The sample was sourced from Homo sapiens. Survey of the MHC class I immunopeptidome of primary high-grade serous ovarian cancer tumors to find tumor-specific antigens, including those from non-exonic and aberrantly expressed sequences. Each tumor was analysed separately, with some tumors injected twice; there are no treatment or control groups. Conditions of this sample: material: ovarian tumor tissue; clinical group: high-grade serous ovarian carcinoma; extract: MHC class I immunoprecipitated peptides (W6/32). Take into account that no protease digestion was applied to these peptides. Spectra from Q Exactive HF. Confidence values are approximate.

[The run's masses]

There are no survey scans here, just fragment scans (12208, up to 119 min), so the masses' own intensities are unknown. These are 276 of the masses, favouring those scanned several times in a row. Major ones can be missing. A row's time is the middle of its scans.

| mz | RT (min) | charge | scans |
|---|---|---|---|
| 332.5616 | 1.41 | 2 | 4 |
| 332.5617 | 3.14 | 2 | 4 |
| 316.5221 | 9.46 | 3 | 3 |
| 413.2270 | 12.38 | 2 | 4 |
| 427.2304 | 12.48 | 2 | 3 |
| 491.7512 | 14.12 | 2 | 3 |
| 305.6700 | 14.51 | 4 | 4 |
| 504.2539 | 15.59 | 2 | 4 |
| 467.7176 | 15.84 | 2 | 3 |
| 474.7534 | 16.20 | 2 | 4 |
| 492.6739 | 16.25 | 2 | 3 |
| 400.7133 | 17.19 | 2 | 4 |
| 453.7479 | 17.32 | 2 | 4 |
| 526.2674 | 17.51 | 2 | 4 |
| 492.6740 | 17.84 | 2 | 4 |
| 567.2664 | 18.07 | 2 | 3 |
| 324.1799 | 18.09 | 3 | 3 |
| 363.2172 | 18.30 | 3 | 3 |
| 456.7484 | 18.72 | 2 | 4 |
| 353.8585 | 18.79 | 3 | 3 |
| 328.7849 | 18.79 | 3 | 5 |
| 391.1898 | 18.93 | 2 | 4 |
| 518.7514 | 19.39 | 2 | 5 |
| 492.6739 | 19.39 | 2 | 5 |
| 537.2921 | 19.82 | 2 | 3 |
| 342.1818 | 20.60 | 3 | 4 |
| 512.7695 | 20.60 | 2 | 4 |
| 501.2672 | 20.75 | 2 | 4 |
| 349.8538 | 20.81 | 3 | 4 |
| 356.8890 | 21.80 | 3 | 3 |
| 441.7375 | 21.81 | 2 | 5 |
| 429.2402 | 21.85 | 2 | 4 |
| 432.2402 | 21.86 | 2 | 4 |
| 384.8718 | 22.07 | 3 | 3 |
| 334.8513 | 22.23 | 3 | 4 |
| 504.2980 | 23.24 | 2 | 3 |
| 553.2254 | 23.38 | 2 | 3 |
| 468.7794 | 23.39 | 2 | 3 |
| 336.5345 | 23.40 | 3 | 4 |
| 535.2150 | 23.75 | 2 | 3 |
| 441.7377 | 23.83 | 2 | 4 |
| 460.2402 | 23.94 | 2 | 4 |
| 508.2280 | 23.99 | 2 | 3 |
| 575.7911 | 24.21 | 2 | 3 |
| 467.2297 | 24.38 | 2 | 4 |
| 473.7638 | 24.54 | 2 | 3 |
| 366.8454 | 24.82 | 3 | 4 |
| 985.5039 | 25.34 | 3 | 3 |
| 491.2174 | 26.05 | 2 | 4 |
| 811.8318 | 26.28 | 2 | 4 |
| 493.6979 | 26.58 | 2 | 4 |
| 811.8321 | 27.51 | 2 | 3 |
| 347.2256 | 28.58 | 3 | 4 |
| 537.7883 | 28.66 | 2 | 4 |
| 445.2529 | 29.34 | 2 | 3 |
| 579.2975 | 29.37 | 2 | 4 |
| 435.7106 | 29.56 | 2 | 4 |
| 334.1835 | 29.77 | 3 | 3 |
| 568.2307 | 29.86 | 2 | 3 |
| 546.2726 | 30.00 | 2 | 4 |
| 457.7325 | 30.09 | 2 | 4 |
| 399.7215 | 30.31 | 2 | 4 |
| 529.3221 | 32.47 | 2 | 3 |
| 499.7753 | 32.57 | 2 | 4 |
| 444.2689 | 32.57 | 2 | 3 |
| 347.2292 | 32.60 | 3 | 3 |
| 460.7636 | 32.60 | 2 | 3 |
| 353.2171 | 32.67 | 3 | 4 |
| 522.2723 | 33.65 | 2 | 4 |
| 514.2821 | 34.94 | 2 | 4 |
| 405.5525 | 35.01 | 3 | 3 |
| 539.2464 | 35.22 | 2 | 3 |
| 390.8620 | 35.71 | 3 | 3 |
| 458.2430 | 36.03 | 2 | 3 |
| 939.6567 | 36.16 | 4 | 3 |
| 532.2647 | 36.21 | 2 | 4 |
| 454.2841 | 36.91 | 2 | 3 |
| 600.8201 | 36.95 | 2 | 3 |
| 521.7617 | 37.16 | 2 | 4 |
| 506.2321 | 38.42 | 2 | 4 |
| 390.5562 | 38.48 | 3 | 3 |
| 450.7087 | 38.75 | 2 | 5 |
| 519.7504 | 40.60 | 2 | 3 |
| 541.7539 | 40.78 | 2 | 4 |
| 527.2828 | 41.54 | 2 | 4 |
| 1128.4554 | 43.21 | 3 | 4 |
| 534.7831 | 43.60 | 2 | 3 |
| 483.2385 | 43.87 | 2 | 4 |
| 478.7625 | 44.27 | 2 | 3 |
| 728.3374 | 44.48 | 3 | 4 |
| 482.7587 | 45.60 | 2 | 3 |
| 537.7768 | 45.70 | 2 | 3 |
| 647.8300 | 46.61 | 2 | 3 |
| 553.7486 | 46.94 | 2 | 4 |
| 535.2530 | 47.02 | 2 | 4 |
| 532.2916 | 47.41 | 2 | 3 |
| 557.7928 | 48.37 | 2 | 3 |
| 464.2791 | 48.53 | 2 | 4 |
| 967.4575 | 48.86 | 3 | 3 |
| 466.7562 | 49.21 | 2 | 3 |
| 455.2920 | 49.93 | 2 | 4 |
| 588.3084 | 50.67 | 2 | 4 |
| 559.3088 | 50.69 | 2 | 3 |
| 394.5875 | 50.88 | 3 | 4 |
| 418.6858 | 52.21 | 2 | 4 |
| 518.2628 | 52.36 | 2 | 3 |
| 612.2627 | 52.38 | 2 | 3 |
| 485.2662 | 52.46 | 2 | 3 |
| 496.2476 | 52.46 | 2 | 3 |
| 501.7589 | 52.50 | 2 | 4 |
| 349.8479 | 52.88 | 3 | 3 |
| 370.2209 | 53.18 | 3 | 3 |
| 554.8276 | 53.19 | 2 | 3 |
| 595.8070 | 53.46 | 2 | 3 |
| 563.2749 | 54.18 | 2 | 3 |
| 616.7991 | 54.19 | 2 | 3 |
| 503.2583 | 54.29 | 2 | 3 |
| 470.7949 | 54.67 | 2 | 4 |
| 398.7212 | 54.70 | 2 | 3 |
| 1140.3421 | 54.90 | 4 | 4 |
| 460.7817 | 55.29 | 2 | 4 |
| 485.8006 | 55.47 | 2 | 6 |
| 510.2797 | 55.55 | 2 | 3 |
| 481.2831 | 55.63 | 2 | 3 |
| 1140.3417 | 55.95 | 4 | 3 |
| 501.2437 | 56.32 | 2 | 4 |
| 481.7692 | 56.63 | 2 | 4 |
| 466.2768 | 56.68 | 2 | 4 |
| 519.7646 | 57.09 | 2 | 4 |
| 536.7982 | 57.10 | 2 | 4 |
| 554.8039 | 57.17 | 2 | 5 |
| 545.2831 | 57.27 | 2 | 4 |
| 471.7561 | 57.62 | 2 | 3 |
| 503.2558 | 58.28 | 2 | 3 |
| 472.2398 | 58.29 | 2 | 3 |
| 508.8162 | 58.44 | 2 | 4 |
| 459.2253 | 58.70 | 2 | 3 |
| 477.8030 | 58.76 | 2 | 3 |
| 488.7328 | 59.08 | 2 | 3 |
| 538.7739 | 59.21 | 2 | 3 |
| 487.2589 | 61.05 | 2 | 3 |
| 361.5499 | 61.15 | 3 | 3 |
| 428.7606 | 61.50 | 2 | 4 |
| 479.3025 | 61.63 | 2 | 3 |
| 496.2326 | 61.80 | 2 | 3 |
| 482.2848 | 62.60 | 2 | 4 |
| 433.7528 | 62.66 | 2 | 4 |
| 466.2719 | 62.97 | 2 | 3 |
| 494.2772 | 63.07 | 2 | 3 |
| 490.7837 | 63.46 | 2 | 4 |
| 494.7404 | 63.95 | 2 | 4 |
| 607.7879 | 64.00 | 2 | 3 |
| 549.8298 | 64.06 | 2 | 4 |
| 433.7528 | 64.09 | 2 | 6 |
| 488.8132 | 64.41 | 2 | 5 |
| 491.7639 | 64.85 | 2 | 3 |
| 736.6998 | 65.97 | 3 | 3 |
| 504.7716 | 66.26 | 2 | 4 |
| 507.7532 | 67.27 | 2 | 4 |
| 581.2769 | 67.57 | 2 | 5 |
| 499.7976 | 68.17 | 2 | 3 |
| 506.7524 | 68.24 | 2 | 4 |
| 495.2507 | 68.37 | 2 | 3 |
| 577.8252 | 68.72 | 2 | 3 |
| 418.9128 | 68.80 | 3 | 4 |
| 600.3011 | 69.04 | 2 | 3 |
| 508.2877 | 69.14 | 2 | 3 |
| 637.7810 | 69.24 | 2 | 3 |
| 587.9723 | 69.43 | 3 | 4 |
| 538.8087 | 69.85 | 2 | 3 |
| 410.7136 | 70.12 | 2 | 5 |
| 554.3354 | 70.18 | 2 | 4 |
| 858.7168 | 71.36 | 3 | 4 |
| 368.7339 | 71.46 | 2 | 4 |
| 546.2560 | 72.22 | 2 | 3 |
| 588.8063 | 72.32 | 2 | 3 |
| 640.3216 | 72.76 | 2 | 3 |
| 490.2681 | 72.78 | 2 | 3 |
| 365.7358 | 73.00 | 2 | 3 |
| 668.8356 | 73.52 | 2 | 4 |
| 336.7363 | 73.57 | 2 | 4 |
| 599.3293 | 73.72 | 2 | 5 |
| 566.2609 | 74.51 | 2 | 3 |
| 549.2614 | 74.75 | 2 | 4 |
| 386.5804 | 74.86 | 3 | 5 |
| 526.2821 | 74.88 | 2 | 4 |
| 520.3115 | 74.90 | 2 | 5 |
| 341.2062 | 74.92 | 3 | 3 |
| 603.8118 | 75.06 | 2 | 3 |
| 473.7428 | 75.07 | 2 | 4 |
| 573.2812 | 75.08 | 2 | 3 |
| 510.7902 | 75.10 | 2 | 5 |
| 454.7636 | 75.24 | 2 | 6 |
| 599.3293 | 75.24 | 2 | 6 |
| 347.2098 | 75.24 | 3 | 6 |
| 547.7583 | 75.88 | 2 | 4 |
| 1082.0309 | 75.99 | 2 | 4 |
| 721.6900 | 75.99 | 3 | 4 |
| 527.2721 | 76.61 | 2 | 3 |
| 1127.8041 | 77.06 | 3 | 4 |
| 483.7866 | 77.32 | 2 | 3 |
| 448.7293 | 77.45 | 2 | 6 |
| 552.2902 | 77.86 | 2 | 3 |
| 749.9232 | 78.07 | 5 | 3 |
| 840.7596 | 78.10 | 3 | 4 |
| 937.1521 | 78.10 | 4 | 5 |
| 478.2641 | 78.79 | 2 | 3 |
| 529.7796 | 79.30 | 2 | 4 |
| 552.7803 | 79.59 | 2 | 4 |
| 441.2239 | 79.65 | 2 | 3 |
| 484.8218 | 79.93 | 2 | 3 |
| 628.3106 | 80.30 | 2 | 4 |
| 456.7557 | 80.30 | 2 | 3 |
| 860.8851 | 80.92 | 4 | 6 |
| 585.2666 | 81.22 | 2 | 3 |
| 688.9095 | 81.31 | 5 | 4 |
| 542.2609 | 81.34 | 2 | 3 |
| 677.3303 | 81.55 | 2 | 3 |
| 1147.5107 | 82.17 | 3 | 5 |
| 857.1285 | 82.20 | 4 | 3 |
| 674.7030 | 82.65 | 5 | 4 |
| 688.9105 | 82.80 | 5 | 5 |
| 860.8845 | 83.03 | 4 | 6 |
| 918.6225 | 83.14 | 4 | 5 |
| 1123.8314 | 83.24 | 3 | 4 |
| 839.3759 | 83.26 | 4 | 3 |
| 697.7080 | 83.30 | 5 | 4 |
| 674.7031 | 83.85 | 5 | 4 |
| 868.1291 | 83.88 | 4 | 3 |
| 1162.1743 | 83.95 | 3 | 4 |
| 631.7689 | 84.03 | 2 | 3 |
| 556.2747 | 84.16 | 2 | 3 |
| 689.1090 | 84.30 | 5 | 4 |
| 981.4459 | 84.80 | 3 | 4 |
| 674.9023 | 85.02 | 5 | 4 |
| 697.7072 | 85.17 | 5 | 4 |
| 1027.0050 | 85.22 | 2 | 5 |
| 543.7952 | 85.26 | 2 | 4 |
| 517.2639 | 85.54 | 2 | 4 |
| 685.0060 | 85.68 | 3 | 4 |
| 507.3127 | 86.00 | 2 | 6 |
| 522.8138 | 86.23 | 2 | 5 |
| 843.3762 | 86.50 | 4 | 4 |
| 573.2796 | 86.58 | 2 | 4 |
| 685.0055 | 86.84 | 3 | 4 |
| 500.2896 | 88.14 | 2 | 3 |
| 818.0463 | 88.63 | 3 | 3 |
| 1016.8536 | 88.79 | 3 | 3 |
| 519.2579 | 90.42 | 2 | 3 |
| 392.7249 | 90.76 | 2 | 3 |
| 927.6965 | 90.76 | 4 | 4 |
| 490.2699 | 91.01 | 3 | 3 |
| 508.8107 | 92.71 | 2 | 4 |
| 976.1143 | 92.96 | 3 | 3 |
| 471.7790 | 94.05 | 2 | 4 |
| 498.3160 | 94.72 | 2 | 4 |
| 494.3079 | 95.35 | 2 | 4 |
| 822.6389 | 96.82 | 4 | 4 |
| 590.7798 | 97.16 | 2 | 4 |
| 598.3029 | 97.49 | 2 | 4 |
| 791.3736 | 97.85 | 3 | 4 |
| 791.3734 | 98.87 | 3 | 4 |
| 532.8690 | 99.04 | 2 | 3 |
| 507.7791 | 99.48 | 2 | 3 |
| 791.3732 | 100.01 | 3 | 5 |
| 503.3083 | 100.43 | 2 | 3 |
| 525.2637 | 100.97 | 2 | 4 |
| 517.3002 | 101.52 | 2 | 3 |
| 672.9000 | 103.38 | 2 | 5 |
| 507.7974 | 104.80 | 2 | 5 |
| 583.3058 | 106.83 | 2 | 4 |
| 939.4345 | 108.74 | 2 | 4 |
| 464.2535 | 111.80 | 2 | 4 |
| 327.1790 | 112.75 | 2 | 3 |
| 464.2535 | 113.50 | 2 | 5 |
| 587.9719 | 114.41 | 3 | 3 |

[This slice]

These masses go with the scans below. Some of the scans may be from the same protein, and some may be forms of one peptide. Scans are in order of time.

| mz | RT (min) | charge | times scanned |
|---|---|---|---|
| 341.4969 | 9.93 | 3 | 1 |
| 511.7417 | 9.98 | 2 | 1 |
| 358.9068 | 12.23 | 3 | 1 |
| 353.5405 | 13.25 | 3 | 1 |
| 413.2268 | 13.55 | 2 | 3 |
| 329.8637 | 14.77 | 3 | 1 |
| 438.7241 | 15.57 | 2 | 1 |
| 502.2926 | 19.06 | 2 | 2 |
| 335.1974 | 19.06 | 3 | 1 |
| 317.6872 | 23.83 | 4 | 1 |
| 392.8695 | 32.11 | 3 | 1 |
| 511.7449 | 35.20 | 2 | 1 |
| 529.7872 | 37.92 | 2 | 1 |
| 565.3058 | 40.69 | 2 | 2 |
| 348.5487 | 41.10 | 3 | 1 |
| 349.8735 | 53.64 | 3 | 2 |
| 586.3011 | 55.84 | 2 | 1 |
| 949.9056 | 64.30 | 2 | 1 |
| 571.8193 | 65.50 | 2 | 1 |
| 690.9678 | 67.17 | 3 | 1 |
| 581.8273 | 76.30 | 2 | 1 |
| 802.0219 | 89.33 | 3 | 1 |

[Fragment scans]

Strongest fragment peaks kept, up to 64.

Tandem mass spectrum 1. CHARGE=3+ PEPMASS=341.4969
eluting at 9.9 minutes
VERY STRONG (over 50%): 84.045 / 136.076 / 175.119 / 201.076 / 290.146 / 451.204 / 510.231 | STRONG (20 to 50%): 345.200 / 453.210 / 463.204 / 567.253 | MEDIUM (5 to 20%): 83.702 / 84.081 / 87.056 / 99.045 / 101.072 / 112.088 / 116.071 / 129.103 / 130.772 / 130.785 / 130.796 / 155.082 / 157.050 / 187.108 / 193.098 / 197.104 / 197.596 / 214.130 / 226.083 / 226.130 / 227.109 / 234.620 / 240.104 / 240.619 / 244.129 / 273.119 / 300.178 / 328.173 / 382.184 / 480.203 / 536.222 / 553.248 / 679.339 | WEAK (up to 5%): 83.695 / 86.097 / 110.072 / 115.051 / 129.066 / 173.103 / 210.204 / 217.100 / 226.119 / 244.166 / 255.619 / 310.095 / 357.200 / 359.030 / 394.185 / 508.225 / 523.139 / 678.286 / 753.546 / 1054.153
Potential peptides:
- GRNQGGYDR - 99%
Protein: RNA-binding protein 3 (RBM3, P98179)
Annotated peaks: 175.119 (y1); 290.146 (y2); 453.210 (y3); 227.109 (y3++); 510.231 (y4); 255.619 (y4++); 567.253 (y5); 214.130 (b2); 328.173 (b3); 273.119 (y2-NH3); 678.286 (y6-NH3); 197.104 (b2-NH3); 553.248 (b6-NH3); 300.178 (a3); 115.051 (GG internal); 84.045 (immonium Q-NH3); 87.056 (immonium N); 101.072 (immonium Q); 112.088 (immonium R-NH3); 136.076 (immonium Y)

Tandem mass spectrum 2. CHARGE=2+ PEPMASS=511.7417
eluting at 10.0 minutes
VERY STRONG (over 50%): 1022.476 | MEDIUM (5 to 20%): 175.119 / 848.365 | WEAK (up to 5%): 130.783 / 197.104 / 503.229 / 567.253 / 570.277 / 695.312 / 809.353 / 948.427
Potential peptides:
- GRNQGGYDR - 99%
Protein: RNA-binding protein 3 (RBM3, P98179)
Annotated peaks: 175.119 (y1); 567.253 (y5); 695.312 (y6); 809.353 (y7); 570.277 (b6); 848.365 (b8); 948.427 (y8-NH3); 197.104 (b2-NH3); 503.229 (precursor-NH3++); 1022.476 (precursor)

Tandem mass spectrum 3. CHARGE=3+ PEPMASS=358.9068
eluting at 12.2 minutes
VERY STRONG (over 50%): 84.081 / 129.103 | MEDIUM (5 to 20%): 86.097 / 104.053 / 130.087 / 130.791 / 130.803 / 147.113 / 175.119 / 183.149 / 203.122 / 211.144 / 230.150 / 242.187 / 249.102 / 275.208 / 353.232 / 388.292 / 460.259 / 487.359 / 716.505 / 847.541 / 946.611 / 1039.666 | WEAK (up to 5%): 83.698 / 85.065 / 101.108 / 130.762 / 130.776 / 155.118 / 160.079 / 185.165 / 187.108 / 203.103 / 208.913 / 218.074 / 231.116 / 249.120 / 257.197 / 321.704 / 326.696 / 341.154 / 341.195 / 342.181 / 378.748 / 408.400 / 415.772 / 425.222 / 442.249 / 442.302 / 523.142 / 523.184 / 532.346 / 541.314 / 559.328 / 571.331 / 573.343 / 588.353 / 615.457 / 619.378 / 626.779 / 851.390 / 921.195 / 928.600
Potential peptides:
- KVMTKVIKK - 99%
Protein: TPR and ankyrin repeat-containing protein 1 (TRANK1, O15050)
Annotated peaks: 147.113 (y1); 275.208 (y2); 388.292 (y3); 487.359 (y4); 615.457 (y5); 716.505 (y6); 847.541 (y7); 946.611 (y8); 460.259 (b4); 588.353 (b5); 928.600 (b8); 129.103 (y1-H2O); 130.087 (y1-NH3); 257.197 (y2-H2O); 211.144 (b2-NH3); 342.181 (b3-NH3); 442.249 (b4-H2O); 571.331 (b5-NH3); 101.108 (a1); 353.232 (precursor-NH3+++); 442.302 (TKVI internal); 84.081 (immonium K-NH3); 86.097 (immonium L/I); 104.053 (immonium M)

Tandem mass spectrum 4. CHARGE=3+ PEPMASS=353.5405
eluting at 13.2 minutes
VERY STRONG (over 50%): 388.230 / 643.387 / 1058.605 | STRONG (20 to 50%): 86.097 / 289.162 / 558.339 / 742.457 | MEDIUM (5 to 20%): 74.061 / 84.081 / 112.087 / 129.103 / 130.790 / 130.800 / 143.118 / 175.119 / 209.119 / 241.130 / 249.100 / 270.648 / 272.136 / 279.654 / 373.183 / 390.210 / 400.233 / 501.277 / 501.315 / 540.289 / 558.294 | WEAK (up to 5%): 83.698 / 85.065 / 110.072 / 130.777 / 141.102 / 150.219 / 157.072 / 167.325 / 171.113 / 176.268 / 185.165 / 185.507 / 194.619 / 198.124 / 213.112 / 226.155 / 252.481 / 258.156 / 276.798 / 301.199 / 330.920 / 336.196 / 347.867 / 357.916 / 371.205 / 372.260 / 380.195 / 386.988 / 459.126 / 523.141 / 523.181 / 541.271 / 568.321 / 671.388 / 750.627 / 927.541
Potential peptides:
- TRDKGLVNR - 99%
Protein: YLP motif-containing protein 1 (YLPM1, P49750)
Annotated peaks: 175.119 (y1); 289.162 (y2); 388.230 (y3); 194.619 (y3++); 501.315 (y4); 558.339 (y5); 258.156 (b2); 373.183 (b3); 501.277 (b4); 558.294 (b5); 279.654 (b5++); 671.388 (b6); 336.196 (b6++); 272.136 (y2-NH3); 371.205 (y3-NH3); 241.130 (b2-NH3); 540.289 (b5-H2O); 541.271 (b5-NH3); 270.648 (b5-H2O++); 74.061 (a1); 643.387 (a6); 347.867 (precursor-NH3+++); 1058.605 (precursor); 143.118 (GL-CO internal); 171.113 (GL internal); 400.233 (RDK internal); 84.081 (immonium K-NH3); 86.097 (immonium L/I); 112.087 (immonium R-NH3)

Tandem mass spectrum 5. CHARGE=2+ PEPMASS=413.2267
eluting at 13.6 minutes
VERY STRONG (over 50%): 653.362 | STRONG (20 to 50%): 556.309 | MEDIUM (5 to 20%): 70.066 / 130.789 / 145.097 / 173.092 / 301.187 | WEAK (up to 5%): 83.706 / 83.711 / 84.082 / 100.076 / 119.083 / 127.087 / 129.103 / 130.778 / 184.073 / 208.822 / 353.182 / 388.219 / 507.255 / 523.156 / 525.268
Potential peptides:
- ATVAVNPGP - 60%
- EPLAGGKPG - 5%
- something unlisted - 35%
Protein: Beta-crystallin B1 (CRYBB1, P53674), if the peptide is right
Annotated peaks for the leading candidate: 173.092 (b2); 556.309 (b6); 653.362 (b7); 145.097 (a2); 70.066 (immonium P)

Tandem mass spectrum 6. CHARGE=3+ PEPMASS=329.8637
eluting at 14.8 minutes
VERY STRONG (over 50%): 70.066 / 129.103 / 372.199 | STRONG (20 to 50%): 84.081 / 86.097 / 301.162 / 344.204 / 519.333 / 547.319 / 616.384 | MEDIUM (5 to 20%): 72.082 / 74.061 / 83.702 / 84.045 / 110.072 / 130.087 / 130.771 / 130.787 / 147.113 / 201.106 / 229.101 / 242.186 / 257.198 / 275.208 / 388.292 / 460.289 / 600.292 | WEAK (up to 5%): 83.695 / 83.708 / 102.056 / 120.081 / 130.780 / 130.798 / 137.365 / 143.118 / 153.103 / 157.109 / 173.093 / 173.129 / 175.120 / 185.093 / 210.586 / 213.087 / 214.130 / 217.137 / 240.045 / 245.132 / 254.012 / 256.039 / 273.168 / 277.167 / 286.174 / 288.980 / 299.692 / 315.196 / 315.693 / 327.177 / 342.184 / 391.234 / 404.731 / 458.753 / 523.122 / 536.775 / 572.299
Potential peptides:
- RSGAPMIKK - 99%
Protein: Telomere-associated protein RIF1 (RIF1, Q5UIP0)
Annotated peaks: 147.113 (y1); 74.061 (y1++); 275.208 (y2); 388.292 (y3); 519.333 (y4); 616.384 (y5); 301.162 (b3); 372.199 (b4); 600.292 (b6); 129.103 (y1-H2O); 130.087 (y1-NH3); 257.198 (y2-H2O); 273.168 (a3); 344.204 (a4); 572.299 (a6); 201.106 (PM-CO internal); 217.137 (MI-CO internal); 229.101 (PM internal); 242.186 (IK internal); 245.132 (MI internal); 342.184 (PMI internal); 70.066 (immonium P); 84.081 (immonium K-NH3); 86.097 (immonium L/I)

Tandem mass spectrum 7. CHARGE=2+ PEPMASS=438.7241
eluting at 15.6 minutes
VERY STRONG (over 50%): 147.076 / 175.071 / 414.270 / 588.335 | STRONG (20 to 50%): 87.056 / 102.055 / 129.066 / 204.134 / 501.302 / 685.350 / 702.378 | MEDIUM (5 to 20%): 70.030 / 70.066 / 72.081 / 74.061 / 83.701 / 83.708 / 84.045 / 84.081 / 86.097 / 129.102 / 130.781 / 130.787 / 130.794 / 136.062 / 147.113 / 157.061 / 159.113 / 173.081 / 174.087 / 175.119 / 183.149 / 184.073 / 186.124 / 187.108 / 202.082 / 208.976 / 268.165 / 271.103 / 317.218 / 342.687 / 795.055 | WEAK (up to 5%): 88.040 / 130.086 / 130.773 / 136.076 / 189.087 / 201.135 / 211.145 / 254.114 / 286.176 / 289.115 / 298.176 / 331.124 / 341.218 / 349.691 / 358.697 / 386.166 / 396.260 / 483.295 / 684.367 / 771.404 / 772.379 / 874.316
Potential peptides:
- SSNSSPIGK - 99%
Protein: Telomere-associated protein RIF1 (RIF1, Q5UIP0)
Annotated peaks: 147.113 (y1); 204.134 (y2); 317.218 (y3); 414.270 (y4); 501.302 (y5); 588.335 (y6); 702.378 (y7); 175.071 (b2); 289.115 (b3); 129.102 (y1-H2O); 130.086 (y1-NH3); 186.124 (y2-H2O); 187.108 (y2-NH3); 396.260 (y4-H2O); 483.295 (y5-H2O); 684.367 (y7-H2O); 685.350 (y7-NH3); 342.687 (y7-H2O++); 771.404 (y8-H2O); 772.379 (y8-NH3); 157.061 (b2-H2O); 271.103 (b3-H2O); 147.076 (a2); 174.087 (SN-CO internal); 183.149 (PI-CO internal); 184.073 (SN-H2O internal); 202.082 (SN internal); 211.145 (PI internal); 268.165 (PIG internal); 298.176 (SPI internal); 386.166 (NSSP internal); 70.066 (immonium P); 84.081 (immonium K-NH3); 86.097 (immonium L/I); 87.056 (immonium N)

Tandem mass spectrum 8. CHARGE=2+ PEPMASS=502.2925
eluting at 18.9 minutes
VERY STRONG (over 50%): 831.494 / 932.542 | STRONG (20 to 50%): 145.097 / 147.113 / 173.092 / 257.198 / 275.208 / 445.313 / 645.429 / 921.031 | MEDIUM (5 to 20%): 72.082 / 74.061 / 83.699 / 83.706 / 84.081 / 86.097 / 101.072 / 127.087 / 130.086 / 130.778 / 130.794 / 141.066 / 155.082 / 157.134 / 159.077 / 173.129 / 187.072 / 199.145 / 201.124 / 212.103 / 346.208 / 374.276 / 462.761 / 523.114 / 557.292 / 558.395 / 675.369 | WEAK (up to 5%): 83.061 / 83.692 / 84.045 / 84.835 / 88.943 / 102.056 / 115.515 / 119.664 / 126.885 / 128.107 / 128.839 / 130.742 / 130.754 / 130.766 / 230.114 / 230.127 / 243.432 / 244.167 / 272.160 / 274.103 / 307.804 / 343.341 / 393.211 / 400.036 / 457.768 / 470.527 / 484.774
Potential peptides:
- ATGESIAVKK - 99%
Protein: Protein artemis (DCLRE1C, Q96SD1)
Annotated peaks: 147.113 (y1); 275.208 (y2); 374.276 (y3); 445.313 (y4); 558.395 (y5); 645.429 (y6); 831.494 (y8); 932.542 (y9); 173.092 (b2); 230.114 (b3); 130.086 (y1-NH3); 257.198 (y2-H2O); 457.768 (y9-H2O++); 155.082 (b2-H2O); 212.103 (b3-H2O); 145.097 (a2); 141.066 (TG-H2O internal); 159.077 (TG internal); 173.129 (SI-CO internal); 187.072 (GE internal); 201.124 (SI internal); 272.160 (SIA internal); 274.103 (GES internal); 72.082 (immonium V); 74.061 (immonium T); 84.045 (immonium E-H2O); 84.081 (immonium K-NH3); 86.097 (immonium L/I); 102.056 (immonium E)

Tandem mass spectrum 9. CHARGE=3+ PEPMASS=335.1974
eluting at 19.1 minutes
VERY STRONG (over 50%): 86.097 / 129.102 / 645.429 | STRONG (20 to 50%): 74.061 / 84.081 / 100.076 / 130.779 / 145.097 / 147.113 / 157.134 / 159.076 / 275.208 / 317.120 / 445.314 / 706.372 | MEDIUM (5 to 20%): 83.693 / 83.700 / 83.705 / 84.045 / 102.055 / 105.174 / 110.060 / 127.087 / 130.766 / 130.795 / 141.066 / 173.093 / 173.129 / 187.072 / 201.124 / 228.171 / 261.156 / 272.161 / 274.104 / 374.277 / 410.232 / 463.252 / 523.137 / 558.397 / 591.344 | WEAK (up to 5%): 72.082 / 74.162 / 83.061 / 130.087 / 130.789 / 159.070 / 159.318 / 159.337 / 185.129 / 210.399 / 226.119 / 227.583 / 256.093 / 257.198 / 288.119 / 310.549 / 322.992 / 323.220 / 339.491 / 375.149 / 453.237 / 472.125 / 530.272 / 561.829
The same neutral mass as scan 8, at another charge and at about the same time. Shared peaks include that scan's b2, y1, y2, y3, y4, y5 and y6.
Potential peptides:
- ATGESIAVKK - 99%
Protein: Protein artemis (DCLRE1C, Q96SD1)
Annotated peaks: 147.113 (y1); 74.061 (y1++); 275.208 (y2); 374.277 (y3); 445.314 (y4); 558.397 (y5); 645.429 (y6); 323.220 (y6++); 173.093 (b2); 129.102 (y1-H2O); 130.087 (y1-NH3); 257.198 (y2-H2O); 145.097 (a2); 256.093 (GES-H2O internal); 272.161 (SIA internal); 274.104 (GES internal); 288.119 (TGE internal); 375.149 (TGES internal); 72.082 (immonium V); 84.045 (immonium E-H2O); 84.081 (immonium K-NH3); 86.097 (immonium L/I); 102.055 (immonium E)

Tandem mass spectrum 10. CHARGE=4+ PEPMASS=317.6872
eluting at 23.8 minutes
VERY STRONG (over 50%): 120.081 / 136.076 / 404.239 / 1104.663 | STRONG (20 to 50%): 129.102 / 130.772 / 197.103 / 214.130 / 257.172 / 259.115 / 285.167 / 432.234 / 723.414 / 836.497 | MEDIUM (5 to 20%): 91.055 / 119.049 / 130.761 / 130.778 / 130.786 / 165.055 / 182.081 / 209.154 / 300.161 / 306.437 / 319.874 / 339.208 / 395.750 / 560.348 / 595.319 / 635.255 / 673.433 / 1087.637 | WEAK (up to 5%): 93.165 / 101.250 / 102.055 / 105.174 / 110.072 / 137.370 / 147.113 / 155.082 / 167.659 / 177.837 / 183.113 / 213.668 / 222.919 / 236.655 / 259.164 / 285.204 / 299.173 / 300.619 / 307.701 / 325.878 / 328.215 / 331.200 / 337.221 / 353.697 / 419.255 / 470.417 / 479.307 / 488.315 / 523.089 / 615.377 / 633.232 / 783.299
Potential peptides:
- GRAFLKRKEY - 99%
Protein: NEDD8 ultimate buster 1 (NUB1, Q9Y5A7)
Annotated peaks: 182.081 (y1); 595.319 (y4); 723.414 (y5); 836.497 (y6); 404.239 (y9+++); 214.130 (b2); 285.167 (b3); 432.234 (b4); 479.307 (b8++); 319.874 (b8+++); 353.697 (y5-NH3++); 197.103 (b2-NH3); 257.172 (a3); 285.204 (KR internal); 102.055 (immonium E); 120.081 (immonium F); 136.076 (immonium Y)

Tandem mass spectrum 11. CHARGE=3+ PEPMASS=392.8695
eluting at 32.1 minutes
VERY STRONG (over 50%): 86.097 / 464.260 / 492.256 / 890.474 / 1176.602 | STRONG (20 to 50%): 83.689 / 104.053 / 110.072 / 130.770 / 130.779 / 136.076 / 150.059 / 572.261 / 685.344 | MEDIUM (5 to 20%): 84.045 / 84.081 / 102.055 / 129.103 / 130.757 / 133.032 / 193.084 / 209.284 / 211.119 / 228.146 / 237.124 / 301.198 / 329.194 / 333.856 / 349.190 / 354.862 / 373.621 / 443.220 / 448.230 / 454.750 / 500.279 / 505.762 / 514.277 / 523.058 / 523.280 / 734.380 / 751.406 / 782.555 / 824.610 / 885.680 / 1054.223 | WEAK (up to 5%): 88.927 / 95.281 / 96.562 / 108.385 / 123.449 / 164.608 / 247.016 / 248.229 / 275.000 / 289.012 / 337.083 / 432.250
Potential peptides:
- ARTYLERHM - 99%
Protein: Proteasome subunit alpha type-1 (PSMA1, P25786)
Annotated peaks: 150.059 (y1); 443.220 (y3); 572.261 (y4); 685.344 (y5); 228.146 (b2); 329.194 (b3); 492.256 (b4); 734.380 (b6); 890.474 (b7); 514.277 (b8++); 211.119 (b2-NH3); 505.762 (b8-NH3++); 301.198 (a3); 464.260 (a4); 1176.602 (precursor); 84.045 (immonium E-H2O); 86.097 (immonium L/I); 102.055 (immonium E); 104.053 (immonium M); 110.072 (immonium H); 136.076 (immonium Y)

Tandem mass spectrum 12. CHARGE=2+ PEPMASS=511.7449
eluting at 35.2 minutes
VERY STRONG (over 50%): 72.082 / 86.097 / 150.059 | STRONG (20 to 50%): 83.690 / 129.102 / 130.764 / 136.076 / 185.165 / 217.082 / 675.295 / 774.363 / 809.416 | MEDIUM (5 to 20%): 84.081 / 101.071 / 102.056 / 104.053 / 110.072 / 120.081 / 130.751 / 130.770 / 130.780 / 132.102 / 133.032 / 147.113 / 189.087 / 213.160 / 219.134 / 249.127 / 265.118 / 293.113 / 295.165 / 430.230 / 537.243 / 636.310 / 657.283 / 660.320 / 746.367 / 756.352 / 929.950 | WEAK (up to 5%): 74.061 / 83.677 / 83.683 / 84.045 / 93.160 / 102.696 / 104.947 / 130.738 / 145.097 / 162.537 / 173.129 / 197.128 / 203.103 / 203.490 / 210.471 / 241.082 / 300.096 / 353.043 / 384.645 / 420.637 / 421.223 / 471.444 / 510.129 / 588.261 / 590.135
Potential peptides:
- KENTDSVVM - 99%
Protein: CCAAT/enhancer-binding protein zeta (CEBPZ, Q03701)
Annotated peaks: 150.059 (y1); 249.127 (y2); 588.261 (b5); 675.295 (b6); 774.363 (b7); 657.283 (b6-H2O); 756.352 (b7-H2O); 746.367 (a7); 72.082 (immonium V); 74.061 (immonium T); 84.045 (immonium E-H2O); 84.081 (immonium K-NH3); 102.056 (immonium E); 104.053 (immonium M)

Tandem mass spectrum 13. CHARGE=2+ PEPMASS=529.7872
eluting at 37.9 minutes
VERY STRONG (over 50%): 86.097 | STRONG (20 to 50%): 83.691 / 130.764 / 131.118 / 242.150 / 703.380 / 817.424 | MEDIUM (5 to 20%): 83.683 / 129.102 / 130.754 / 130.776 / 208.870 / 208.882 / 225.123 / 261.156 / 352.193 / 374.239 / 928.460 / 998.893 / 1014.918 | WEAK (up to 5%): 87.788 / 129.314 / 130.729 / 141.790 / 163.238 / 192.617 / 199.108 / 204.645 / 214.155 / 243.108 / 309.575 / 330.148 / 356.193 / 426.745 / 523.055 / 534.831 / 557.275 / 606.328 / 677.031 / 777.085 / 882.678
Potential peptides:
- IQNPTMINK - 99%
Protein: Transcription factor Sp2 (SP2, Q02086)
Annotated peaks: 261.156 (y2); 374.239 (y3); 606.328 (y5); 703.380 (y6); 352.193 (y6++); 817.424 (y7); 242.150 (b2); 356.193 (b3); 129.102 (y1-H2O); 928.460 (y8-NH3); 225.123 (b2-NH3); 214.155 (a2); 199.108 (PT internal); 243.108 (QN internal); 330.148 (PTM internal); 557.275 (PTMIN internal); 86.097 (immonium L/I)

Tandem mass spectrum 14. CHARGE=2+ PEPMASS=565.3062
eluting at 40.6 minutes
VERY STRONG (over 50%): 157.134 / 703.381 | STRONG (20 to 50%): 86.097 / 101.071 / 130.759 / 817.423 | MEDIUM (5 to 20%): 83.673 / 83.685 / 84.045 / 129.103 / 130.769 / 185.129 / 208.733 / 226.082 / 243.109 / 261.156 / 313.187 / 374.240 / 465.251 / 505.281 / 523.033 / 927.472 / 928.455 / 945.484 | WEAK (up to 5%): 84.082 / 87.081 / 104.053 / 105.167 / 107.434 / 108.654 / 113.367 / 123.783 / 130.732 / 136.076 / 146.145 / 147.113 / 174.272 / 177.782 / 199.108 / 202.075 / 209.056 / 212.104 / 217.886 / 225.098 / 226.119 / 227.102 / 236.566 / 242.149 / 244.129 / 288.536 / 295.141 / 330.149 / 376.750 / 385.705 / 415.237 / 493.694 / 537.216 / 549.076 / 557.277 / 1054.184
Relative to scan 13, this peptide measures about 71.04 Da heavier. The peaks in common include that scan's y2, y3, y6 and y7. Shifted by that mass: that scan's b2 to 313.187 (b3 here).
Potential peptides:
- AIQNPTMINK - 99%
Protein: Transcription factor Sp2 (SP2, Q02086)
Annotated peaks: 147.113 (y1); 261.156 (y2); 374.240 (y3); 505.281 (y4); 703.381 (y6); 817.423 (y7); 945.484 (y8); 185.129 (b2); 313.187 (b3); 129.103 (y1-H2O); 244.129 (y2-NH3); 927.472 (y8-H2O); 928.455 (y8-NH3); 157.134 (a2); 199.108 (PT internal); 212.104 (NP internal); 242.149 (IQ internal); 243.109 (QN internal); 330.149 (PTM internal); 557.277 (PTMIN internal); 84.045 (immonium Q-NH3); 84.082 (immonium K-NH3); 86.097 (immonium L/I); 101.071 (immonium Q); 104.053 (immonium M)

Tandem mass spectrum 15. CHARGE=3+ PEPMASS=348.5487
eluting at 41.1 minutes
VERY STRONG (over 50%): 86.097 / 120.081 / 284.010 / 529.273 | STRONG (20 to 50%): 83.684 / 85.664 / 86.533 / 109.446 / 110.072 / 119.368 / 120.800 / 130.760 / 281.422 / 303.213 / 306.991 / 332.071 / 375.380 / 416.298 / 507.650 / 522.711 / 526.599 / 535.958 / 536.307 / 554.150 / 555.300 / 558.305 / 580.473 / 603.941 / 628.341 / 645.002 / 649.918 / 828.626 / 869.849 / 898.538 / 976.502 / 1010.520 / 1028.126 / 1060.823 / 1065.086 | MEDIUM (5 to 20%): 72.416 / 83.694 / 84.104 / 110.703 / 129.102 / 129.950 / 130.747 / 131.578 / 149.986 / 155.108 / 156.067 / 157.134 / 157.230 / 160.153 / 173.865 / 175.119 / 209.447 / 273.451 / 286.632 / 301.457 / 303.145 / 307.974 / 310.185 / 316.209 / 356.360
Potential peptides:
- GRLSDVLKR - 95%
Protein: E3 ubiquitin-protein ligase TRIP12 (TRIP12, Q14669)
Annotated peaks: 175.119 (y1); 303.213 (y2); 416.298 (y3); 529.273 (b5); 628.341 (b6); 310.185 (b3-NH3); 86.097 (immonium L/I)

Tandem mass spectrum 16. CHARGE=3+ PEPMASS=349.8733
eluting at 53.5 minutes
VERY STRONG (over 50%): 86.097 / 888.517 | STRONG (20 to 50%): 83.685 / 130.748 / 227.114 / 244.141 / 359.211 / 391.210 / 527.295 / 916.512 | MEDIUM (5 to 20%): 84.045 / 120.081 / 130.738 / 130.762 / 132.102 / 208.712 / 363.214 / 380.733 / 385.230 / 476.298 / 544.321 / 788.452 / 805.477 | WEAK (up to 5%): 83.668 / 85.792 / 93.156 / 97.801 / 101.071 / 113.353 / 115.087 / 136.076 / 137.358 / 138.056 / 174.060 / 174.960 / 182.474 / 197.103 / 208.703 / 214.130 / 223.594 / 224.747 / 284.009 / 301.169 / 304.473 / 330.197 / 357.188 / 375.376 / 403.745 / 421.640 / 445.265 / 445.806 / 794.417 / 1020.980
Potential peptides:
- SRFLGRAQL - 99%
Protein: SLAM family member 8 (SLAMF8, Q9P0V8)
Annotated peaks: 132.102 (y1); 544.321 (y5); 244.141 (b2); 391.210 (b3); 359.211 (b6++); 788.452 (b7); 916.512 (b8); 527.295 (y5-NH3); 227.114 (b2-NH3); 363.214 (a3); 888.517 (a8); 214.130 (GR internal); 84.045 (immonium Q-NH3); 86.097 (immonium L/I); 101.071 (immonium Q); 120.081 (immonium F)

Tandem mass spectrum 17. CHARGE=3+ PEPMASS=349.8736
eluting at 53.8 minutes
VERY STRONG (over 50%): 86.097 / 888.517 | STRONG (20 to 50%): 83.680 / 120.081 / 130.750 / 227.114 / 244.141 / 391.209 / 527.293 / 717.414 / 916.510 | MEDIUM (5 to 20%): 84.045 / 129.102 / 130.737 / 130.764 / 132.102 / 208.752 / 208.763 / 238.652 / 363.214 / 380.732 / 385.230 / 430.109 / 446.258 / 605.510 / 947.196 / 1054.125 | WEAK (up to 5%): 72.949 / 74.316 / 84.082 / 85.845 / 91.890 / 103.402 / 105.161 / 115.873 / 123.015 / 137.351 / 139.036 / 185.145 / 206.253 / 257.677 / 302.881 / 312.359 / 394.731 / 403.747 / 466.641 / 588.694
Same precursor as scan 16 and at about the same time. Shared peaks include scan 16's b2, b3, b8 and y1.
Potential peptides:
- SRFLGRAQL - 99%
Protein: SLAM family member 8 (SLAMF8, Q9P0V8)
Annotated peaks: 132.102 (y1); 244.141 (b2); 391.209 (b3); 717.414 (b6); 394.731 (b7++); 916.510 (b8); 527.293 (y5-NH3); 227.114 (b2-NH3); 363.214 (a3); 888.517 (a8); 84.045 (immonium Q-NH3); 86.097 (immonium L/I); 120.081 (immonium F)

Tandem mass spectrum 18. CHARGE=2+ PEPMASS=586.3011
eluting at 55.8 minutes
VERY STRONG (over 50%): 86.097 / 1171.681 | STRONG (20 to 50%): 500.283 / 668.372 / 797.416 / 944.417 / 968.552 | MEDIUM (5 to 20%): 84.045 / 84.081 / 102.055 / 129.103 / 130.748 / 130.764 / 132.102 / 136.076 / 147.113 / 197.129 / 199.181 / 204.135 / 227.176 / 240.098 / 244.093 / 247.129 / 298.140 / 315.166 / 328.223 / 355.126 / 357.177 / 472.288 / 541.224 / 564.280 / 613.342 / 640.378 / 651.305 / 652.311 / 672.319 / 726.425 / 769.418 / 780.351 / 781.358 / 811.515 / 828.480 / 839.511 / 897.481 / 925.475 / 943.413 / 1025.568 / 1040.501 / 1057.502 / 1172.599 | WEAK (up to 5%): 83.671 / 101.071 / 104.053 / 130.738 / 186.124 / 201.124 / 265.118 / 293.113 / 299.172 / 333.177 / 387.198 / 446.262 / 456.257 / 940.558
Potential peptides:
- RETLPAEQDL - 98%
Protein: Proteasome subunit alpha type-1 (PSMA1, P25786)
Annotated peaks: 132.102 (y1); 247.129 (y2); 672.319 (y6); 387.198 (b3); 500.283 (b4); 299.172 (b5++); 668.372 (b6); 797.416 (b7); 925.475 (b8); 1040.501 (b9); 357.177 (y3-H2O); 472.288 (a4); 640.378 (a6); 769.418 (a7); 897.481 (a8); 298.140 (PAE internal); 541.224 (PAEQD internal); 84.045 (immonium E-H2O); 86.097 (immonium L/I); 101.071 (immonium Q); 102.055 (immonium E)
Likely co-fragmented peptide: LLYESPERY (2+, m/z 585.30): 227.176 (b2); 564.280 (y4); 651.305 (y5); 780.351 (y6); 943.413 (y7)

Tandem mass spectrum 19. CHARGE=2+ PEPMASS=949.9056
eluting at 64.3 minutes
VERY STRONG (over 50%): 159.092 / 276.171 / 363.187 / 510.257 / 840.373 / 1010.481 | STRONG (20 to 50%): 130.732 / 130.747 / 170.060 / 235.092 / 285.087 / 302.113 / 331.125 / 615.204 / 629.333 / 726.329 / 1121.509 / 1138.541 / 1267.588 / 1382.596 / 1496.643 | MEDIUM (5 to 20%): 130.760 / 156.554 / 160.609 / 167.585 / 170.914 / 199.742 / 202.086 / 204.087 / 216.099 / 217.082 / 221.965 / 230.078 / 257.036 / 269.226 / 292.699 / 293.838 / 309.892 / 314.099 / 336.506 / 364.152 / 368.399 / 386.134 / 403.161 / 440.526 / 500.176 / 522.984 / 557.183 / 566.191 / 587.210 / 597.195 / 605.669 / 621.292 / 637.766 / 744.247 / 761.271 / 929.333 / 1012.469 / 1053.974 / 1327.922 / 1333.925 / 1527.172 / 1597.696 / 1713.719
Potential peptides:
- WDTNDEQGLNSEFKSE - 99%
Protein: YLP motif-containing protein 1 (YLPM1, P49750)
Annotated peaks: 235.092 (y2); 363.187 (y3); 510.257 (y4); 726.329 (y6); 840.373 (y7); 1010.481 (y9); 1138.541 (y10); 1267.588 (y11); 1382.596 (y12); 1496.643 (y13); 1597.696 (y14); 302.113 (b2); 403.161 (b3); 761.271 (b6); 217.082 (y2-H2O); 621.292 (y5-H2O); 1121.509 (y10-NH3); 500.176 (b4-NH3); 615.204 (b5-NH3); 744.247 (b6-NH3); 929.333 (b8-NH3); 216.099 (TN internal); 230.078 (ND internal); 276.171 (FK internal); 331.125 (DTN internal); 364.152 (SEF internal); 159.092 (immonium W)

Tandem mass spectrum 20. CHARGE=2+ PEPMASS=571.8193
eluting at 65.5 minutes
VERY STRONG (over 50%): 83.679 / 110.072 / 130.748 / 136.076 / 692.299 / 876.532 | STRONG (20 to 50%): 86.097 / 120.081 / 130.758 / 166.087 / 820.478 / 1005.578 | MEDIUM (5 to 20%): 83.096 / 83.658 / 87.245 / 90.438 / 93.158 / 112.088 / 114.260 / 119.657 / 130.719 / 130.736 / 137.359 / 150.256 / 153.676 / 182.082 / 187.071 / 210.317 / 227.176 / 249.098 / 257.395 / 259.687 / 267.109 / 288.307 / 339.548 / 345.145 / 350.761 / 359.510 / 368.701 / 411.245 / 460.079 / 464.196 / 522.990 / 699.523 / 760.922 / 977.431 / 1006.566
Potential peptides:
- HEARLKELF - 90%
Protein: Ninein (NIN, Q8N4C6)
Annotated peaks: 166.087 (y1); 876.532 (y7); 1005.578 (y8); 267.109 (b2); 249.098 (b2-H2O); 86.097 (immonium L/I); 110.072 (immonium H); 112.088 (immonium R-NH3); 120.081 (immonium F)

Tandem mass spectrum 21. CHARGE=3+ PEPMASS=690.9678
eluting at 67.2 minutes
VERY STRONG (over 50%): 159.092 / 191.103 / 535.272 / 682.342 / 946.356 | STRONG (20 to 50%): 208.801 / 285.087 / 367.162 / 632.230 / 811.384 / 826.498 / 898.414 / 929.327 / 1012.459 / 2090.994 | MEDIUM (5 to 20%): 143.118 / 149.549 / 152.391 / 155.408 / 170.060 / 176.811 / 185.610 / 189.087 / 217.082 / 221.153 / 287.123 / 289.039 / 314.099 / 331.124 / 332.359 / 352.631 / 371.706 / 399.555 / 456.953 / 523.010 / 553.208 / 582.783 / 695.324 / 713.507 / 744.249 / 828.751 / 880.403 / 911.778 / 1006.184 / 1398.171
Relative to scan 19, this peptide measures about 172.08 Da heavier. Moved by the same mass: scan 19's y3 to 535.272 (y5 here), y4 to 682.342 (y6 here), y6 to 898.414 (y8 here), y7 to 1012.459 (y9 here).
Potential peptides:
- WDTNDEQGLNSEFKSETA - 90%
Protein: YLP motif-containing protein 1 (YLPM1, P49750)
Annotated peaks: 191.103 (y2); 535.272 (y5); 682.342 (y6); 811.384 (y7); 898.414 (y8); 1012.459 (y9); 632.230 (b5); 946.356 (b8); 880.403 (y8-H2O); 582.783 (y11-H2O++); 744.249 (b6-NH3); 929.327 (b8-NH3); 189.087 (DT-CO internal); 217.082 (DT internal); 331.124 (DTN internal); 159.092 (immonium W)

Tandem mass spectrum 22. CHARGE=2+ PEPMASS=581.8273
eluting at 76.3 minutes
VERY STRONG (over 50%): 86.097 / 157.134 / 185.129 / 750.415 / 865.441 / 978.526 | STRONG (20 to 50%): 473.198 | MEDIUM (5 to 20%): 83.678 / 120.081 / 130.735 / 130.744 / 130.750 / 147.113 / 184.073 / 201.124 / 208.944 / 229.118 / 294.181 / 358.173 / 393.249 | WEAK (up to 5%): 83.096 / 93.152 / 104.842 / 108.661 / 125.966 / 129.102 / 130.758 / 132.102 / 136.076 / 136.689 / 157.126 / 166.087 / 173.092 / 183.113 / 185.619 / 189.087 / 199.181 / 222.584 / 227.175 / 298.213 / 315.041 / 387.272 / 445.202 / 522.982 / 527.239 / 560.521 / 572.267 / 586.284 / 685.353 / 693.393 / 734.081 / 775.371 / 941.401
Potential peptides:
- ALLDGSNVVFK - 99%
Protein: Prefoldin subunit 6 (PFDN6, O15212)
Annotated peaks: 147.113 (y1); 294.181 (y2); 393.249 (y3); 693.393 (y6); 750.415 (y7); 865.441 (y8); 978.526 (y9); 185.129 (b2); 298.213 (b3); 129.102 (y1-H2O); 157.134 (a2); 199.181 (LL-CO internal); 201.124 (LD-CO internal); 227.175 (LL internal); 229.118 (LD internal); 358.173 (GSNV internal); 86.097 (immonium L/I); 120.081 (immonium F)

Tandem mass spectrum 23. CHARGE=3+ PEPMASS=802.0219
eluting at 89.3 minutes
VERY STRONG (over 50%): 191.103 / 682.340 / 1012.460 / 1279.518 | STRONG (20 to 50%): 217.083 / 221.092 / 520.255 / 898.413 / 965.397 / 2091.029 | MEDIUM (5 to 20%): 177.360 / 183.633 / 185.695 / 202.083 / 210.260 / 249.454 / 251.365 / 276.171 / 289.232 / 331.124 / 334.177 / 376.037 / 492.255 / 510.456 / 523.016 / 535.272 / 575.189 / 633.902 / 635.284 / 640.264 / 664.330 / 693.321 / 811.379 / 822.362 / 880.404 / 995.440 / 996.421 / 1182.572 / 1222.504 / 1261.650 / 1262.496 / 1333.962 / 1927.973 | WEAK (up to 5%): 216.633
Relative to scan 21, the neutral mass is about 333.16 Da heavier. The peaks in common include scan 21's y2, y5, y6, y7, y8 and y9. Shifted by that mass: scan 21's b5 to 965.397 (b8 here), b8 to 1279.518 (b11 here).
Potential peptides:
- YGLWDTNDEQGLNSEFKSETA - 99%
Protein: YLP motif-containing protein 1 (YLPM1, P49750)
Annotated peaks: 191.103 (y2); 535.272 (y5); 682.340 (y6); 811.379 (y7); 898.413 (y8); 1012.460 (y9); 1182.572 (y11); 221.092 (b2); 334.177 (b3); 520.255 (b4); 635.284 (b5); 965.397 (b8); 1222.504 (b10); 1279.518 (b11); 664.330 (y6-H2O); 880.404 (y8-H2O); 995.440 (y9-NH3); 1262.496 (b11-NH3); 202.083 (NS internal); 217.083 (DT internal); 276.171 (FK internal); 331.124 (DTN internal)

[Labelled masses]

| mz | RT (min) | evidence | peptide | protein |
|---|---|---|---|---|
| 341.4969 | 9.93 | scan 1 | GRNQGGYDR | RBM3 |
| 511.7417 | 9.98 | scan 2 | GRNQGGYDR | RBM3 |
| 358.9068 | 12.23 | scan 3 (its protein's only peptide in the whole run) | KVMTKVIKK | TRANK1 (rests on one peptide) |
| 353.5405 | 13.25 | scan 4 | TRDKGLVNR | YLPM1 |
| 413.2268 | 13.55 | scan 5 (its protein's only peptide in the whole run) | ATVAVNPGP (uncertain) | CRYBB1, if the peptide is right (rests on one peptide) |
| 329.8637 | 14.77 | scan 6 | RSGAPMIKK | RIF1 |
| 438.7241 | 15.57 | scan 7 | SSNSSPIGK | RIF1 |
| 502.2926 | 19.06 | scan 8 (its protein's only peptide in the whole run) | ATGESIAVKK | DCLRE1C (rests on one peptide) |
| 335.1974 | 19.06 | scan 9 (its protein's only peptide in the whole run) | ATGESIAVKK | DCLRE1C (rests on one peptide) |
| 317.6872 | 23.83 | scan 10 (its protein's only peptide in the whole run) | GRAFLKRKEY | NUB1 (rests on one peptide) |
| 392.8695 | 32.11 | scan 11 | ARTYLERHM | PSMA1 |
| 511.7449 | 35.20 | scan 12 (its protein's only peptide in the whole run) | KENTDSVVM | CEBPZ (rests on one peptide) |
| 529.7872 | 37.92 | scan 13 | IQNPTMINK | SP2 |
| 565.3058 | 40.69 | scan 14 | AIQNPTMINK | SP2 |
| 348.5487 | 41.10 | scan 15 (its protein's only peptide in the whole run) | GRLSDVLKR | TRIP12 (rests on one peptide) |
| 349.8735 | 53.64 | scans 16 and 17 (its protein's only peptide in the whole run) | SRFLGRAQL | SLAMF8 (rests on one peptide) |
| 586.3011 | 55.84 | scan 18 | RETLPAEQDL | PSMA1 |
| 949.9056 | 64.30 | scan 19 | WDTNDEQGLNSEFKSE | YLPM1 |
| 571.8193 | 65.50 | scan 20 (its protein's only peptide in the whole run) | HEARLKELF | NIN (rests on one peptide) |
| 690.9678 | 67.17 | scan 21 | WDTNDEQGLNSEFKSETA | YLPM1 |
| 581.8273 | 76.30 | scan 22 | ALLDGSNVVFK | PFDN6 |
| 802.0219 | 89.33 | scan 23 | YGLWDTNDEQGLNSEFKSETA | YLPM1 |

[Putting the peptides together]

- Scans 4, 19, 21 and 23: 4 peptides of YLP motif-containing protein 1 (YLPM1, P49750). These scans cover residues 1031-1039 and 1580-1600 of its 2146 residues.
- Scans 6 and 7: 2 peptides of Telomere-associated protein RIF1 (RIF1, Q5UIP0). These scans cover residues 283-291 and 2230-2238 of its 2472 residues.
- Scans 11 and 18: 2 peptides of Proteasome subunit alpha type-1 (PSMA1, P25786). These scans cover residues 168-176 and 196-205 of its 263 residues.
- Scans 13 and 14: 2 peptides of Transcription factor Sp2 (SP2, Q02086). These scans cover residues 113-122 of its 613 residues.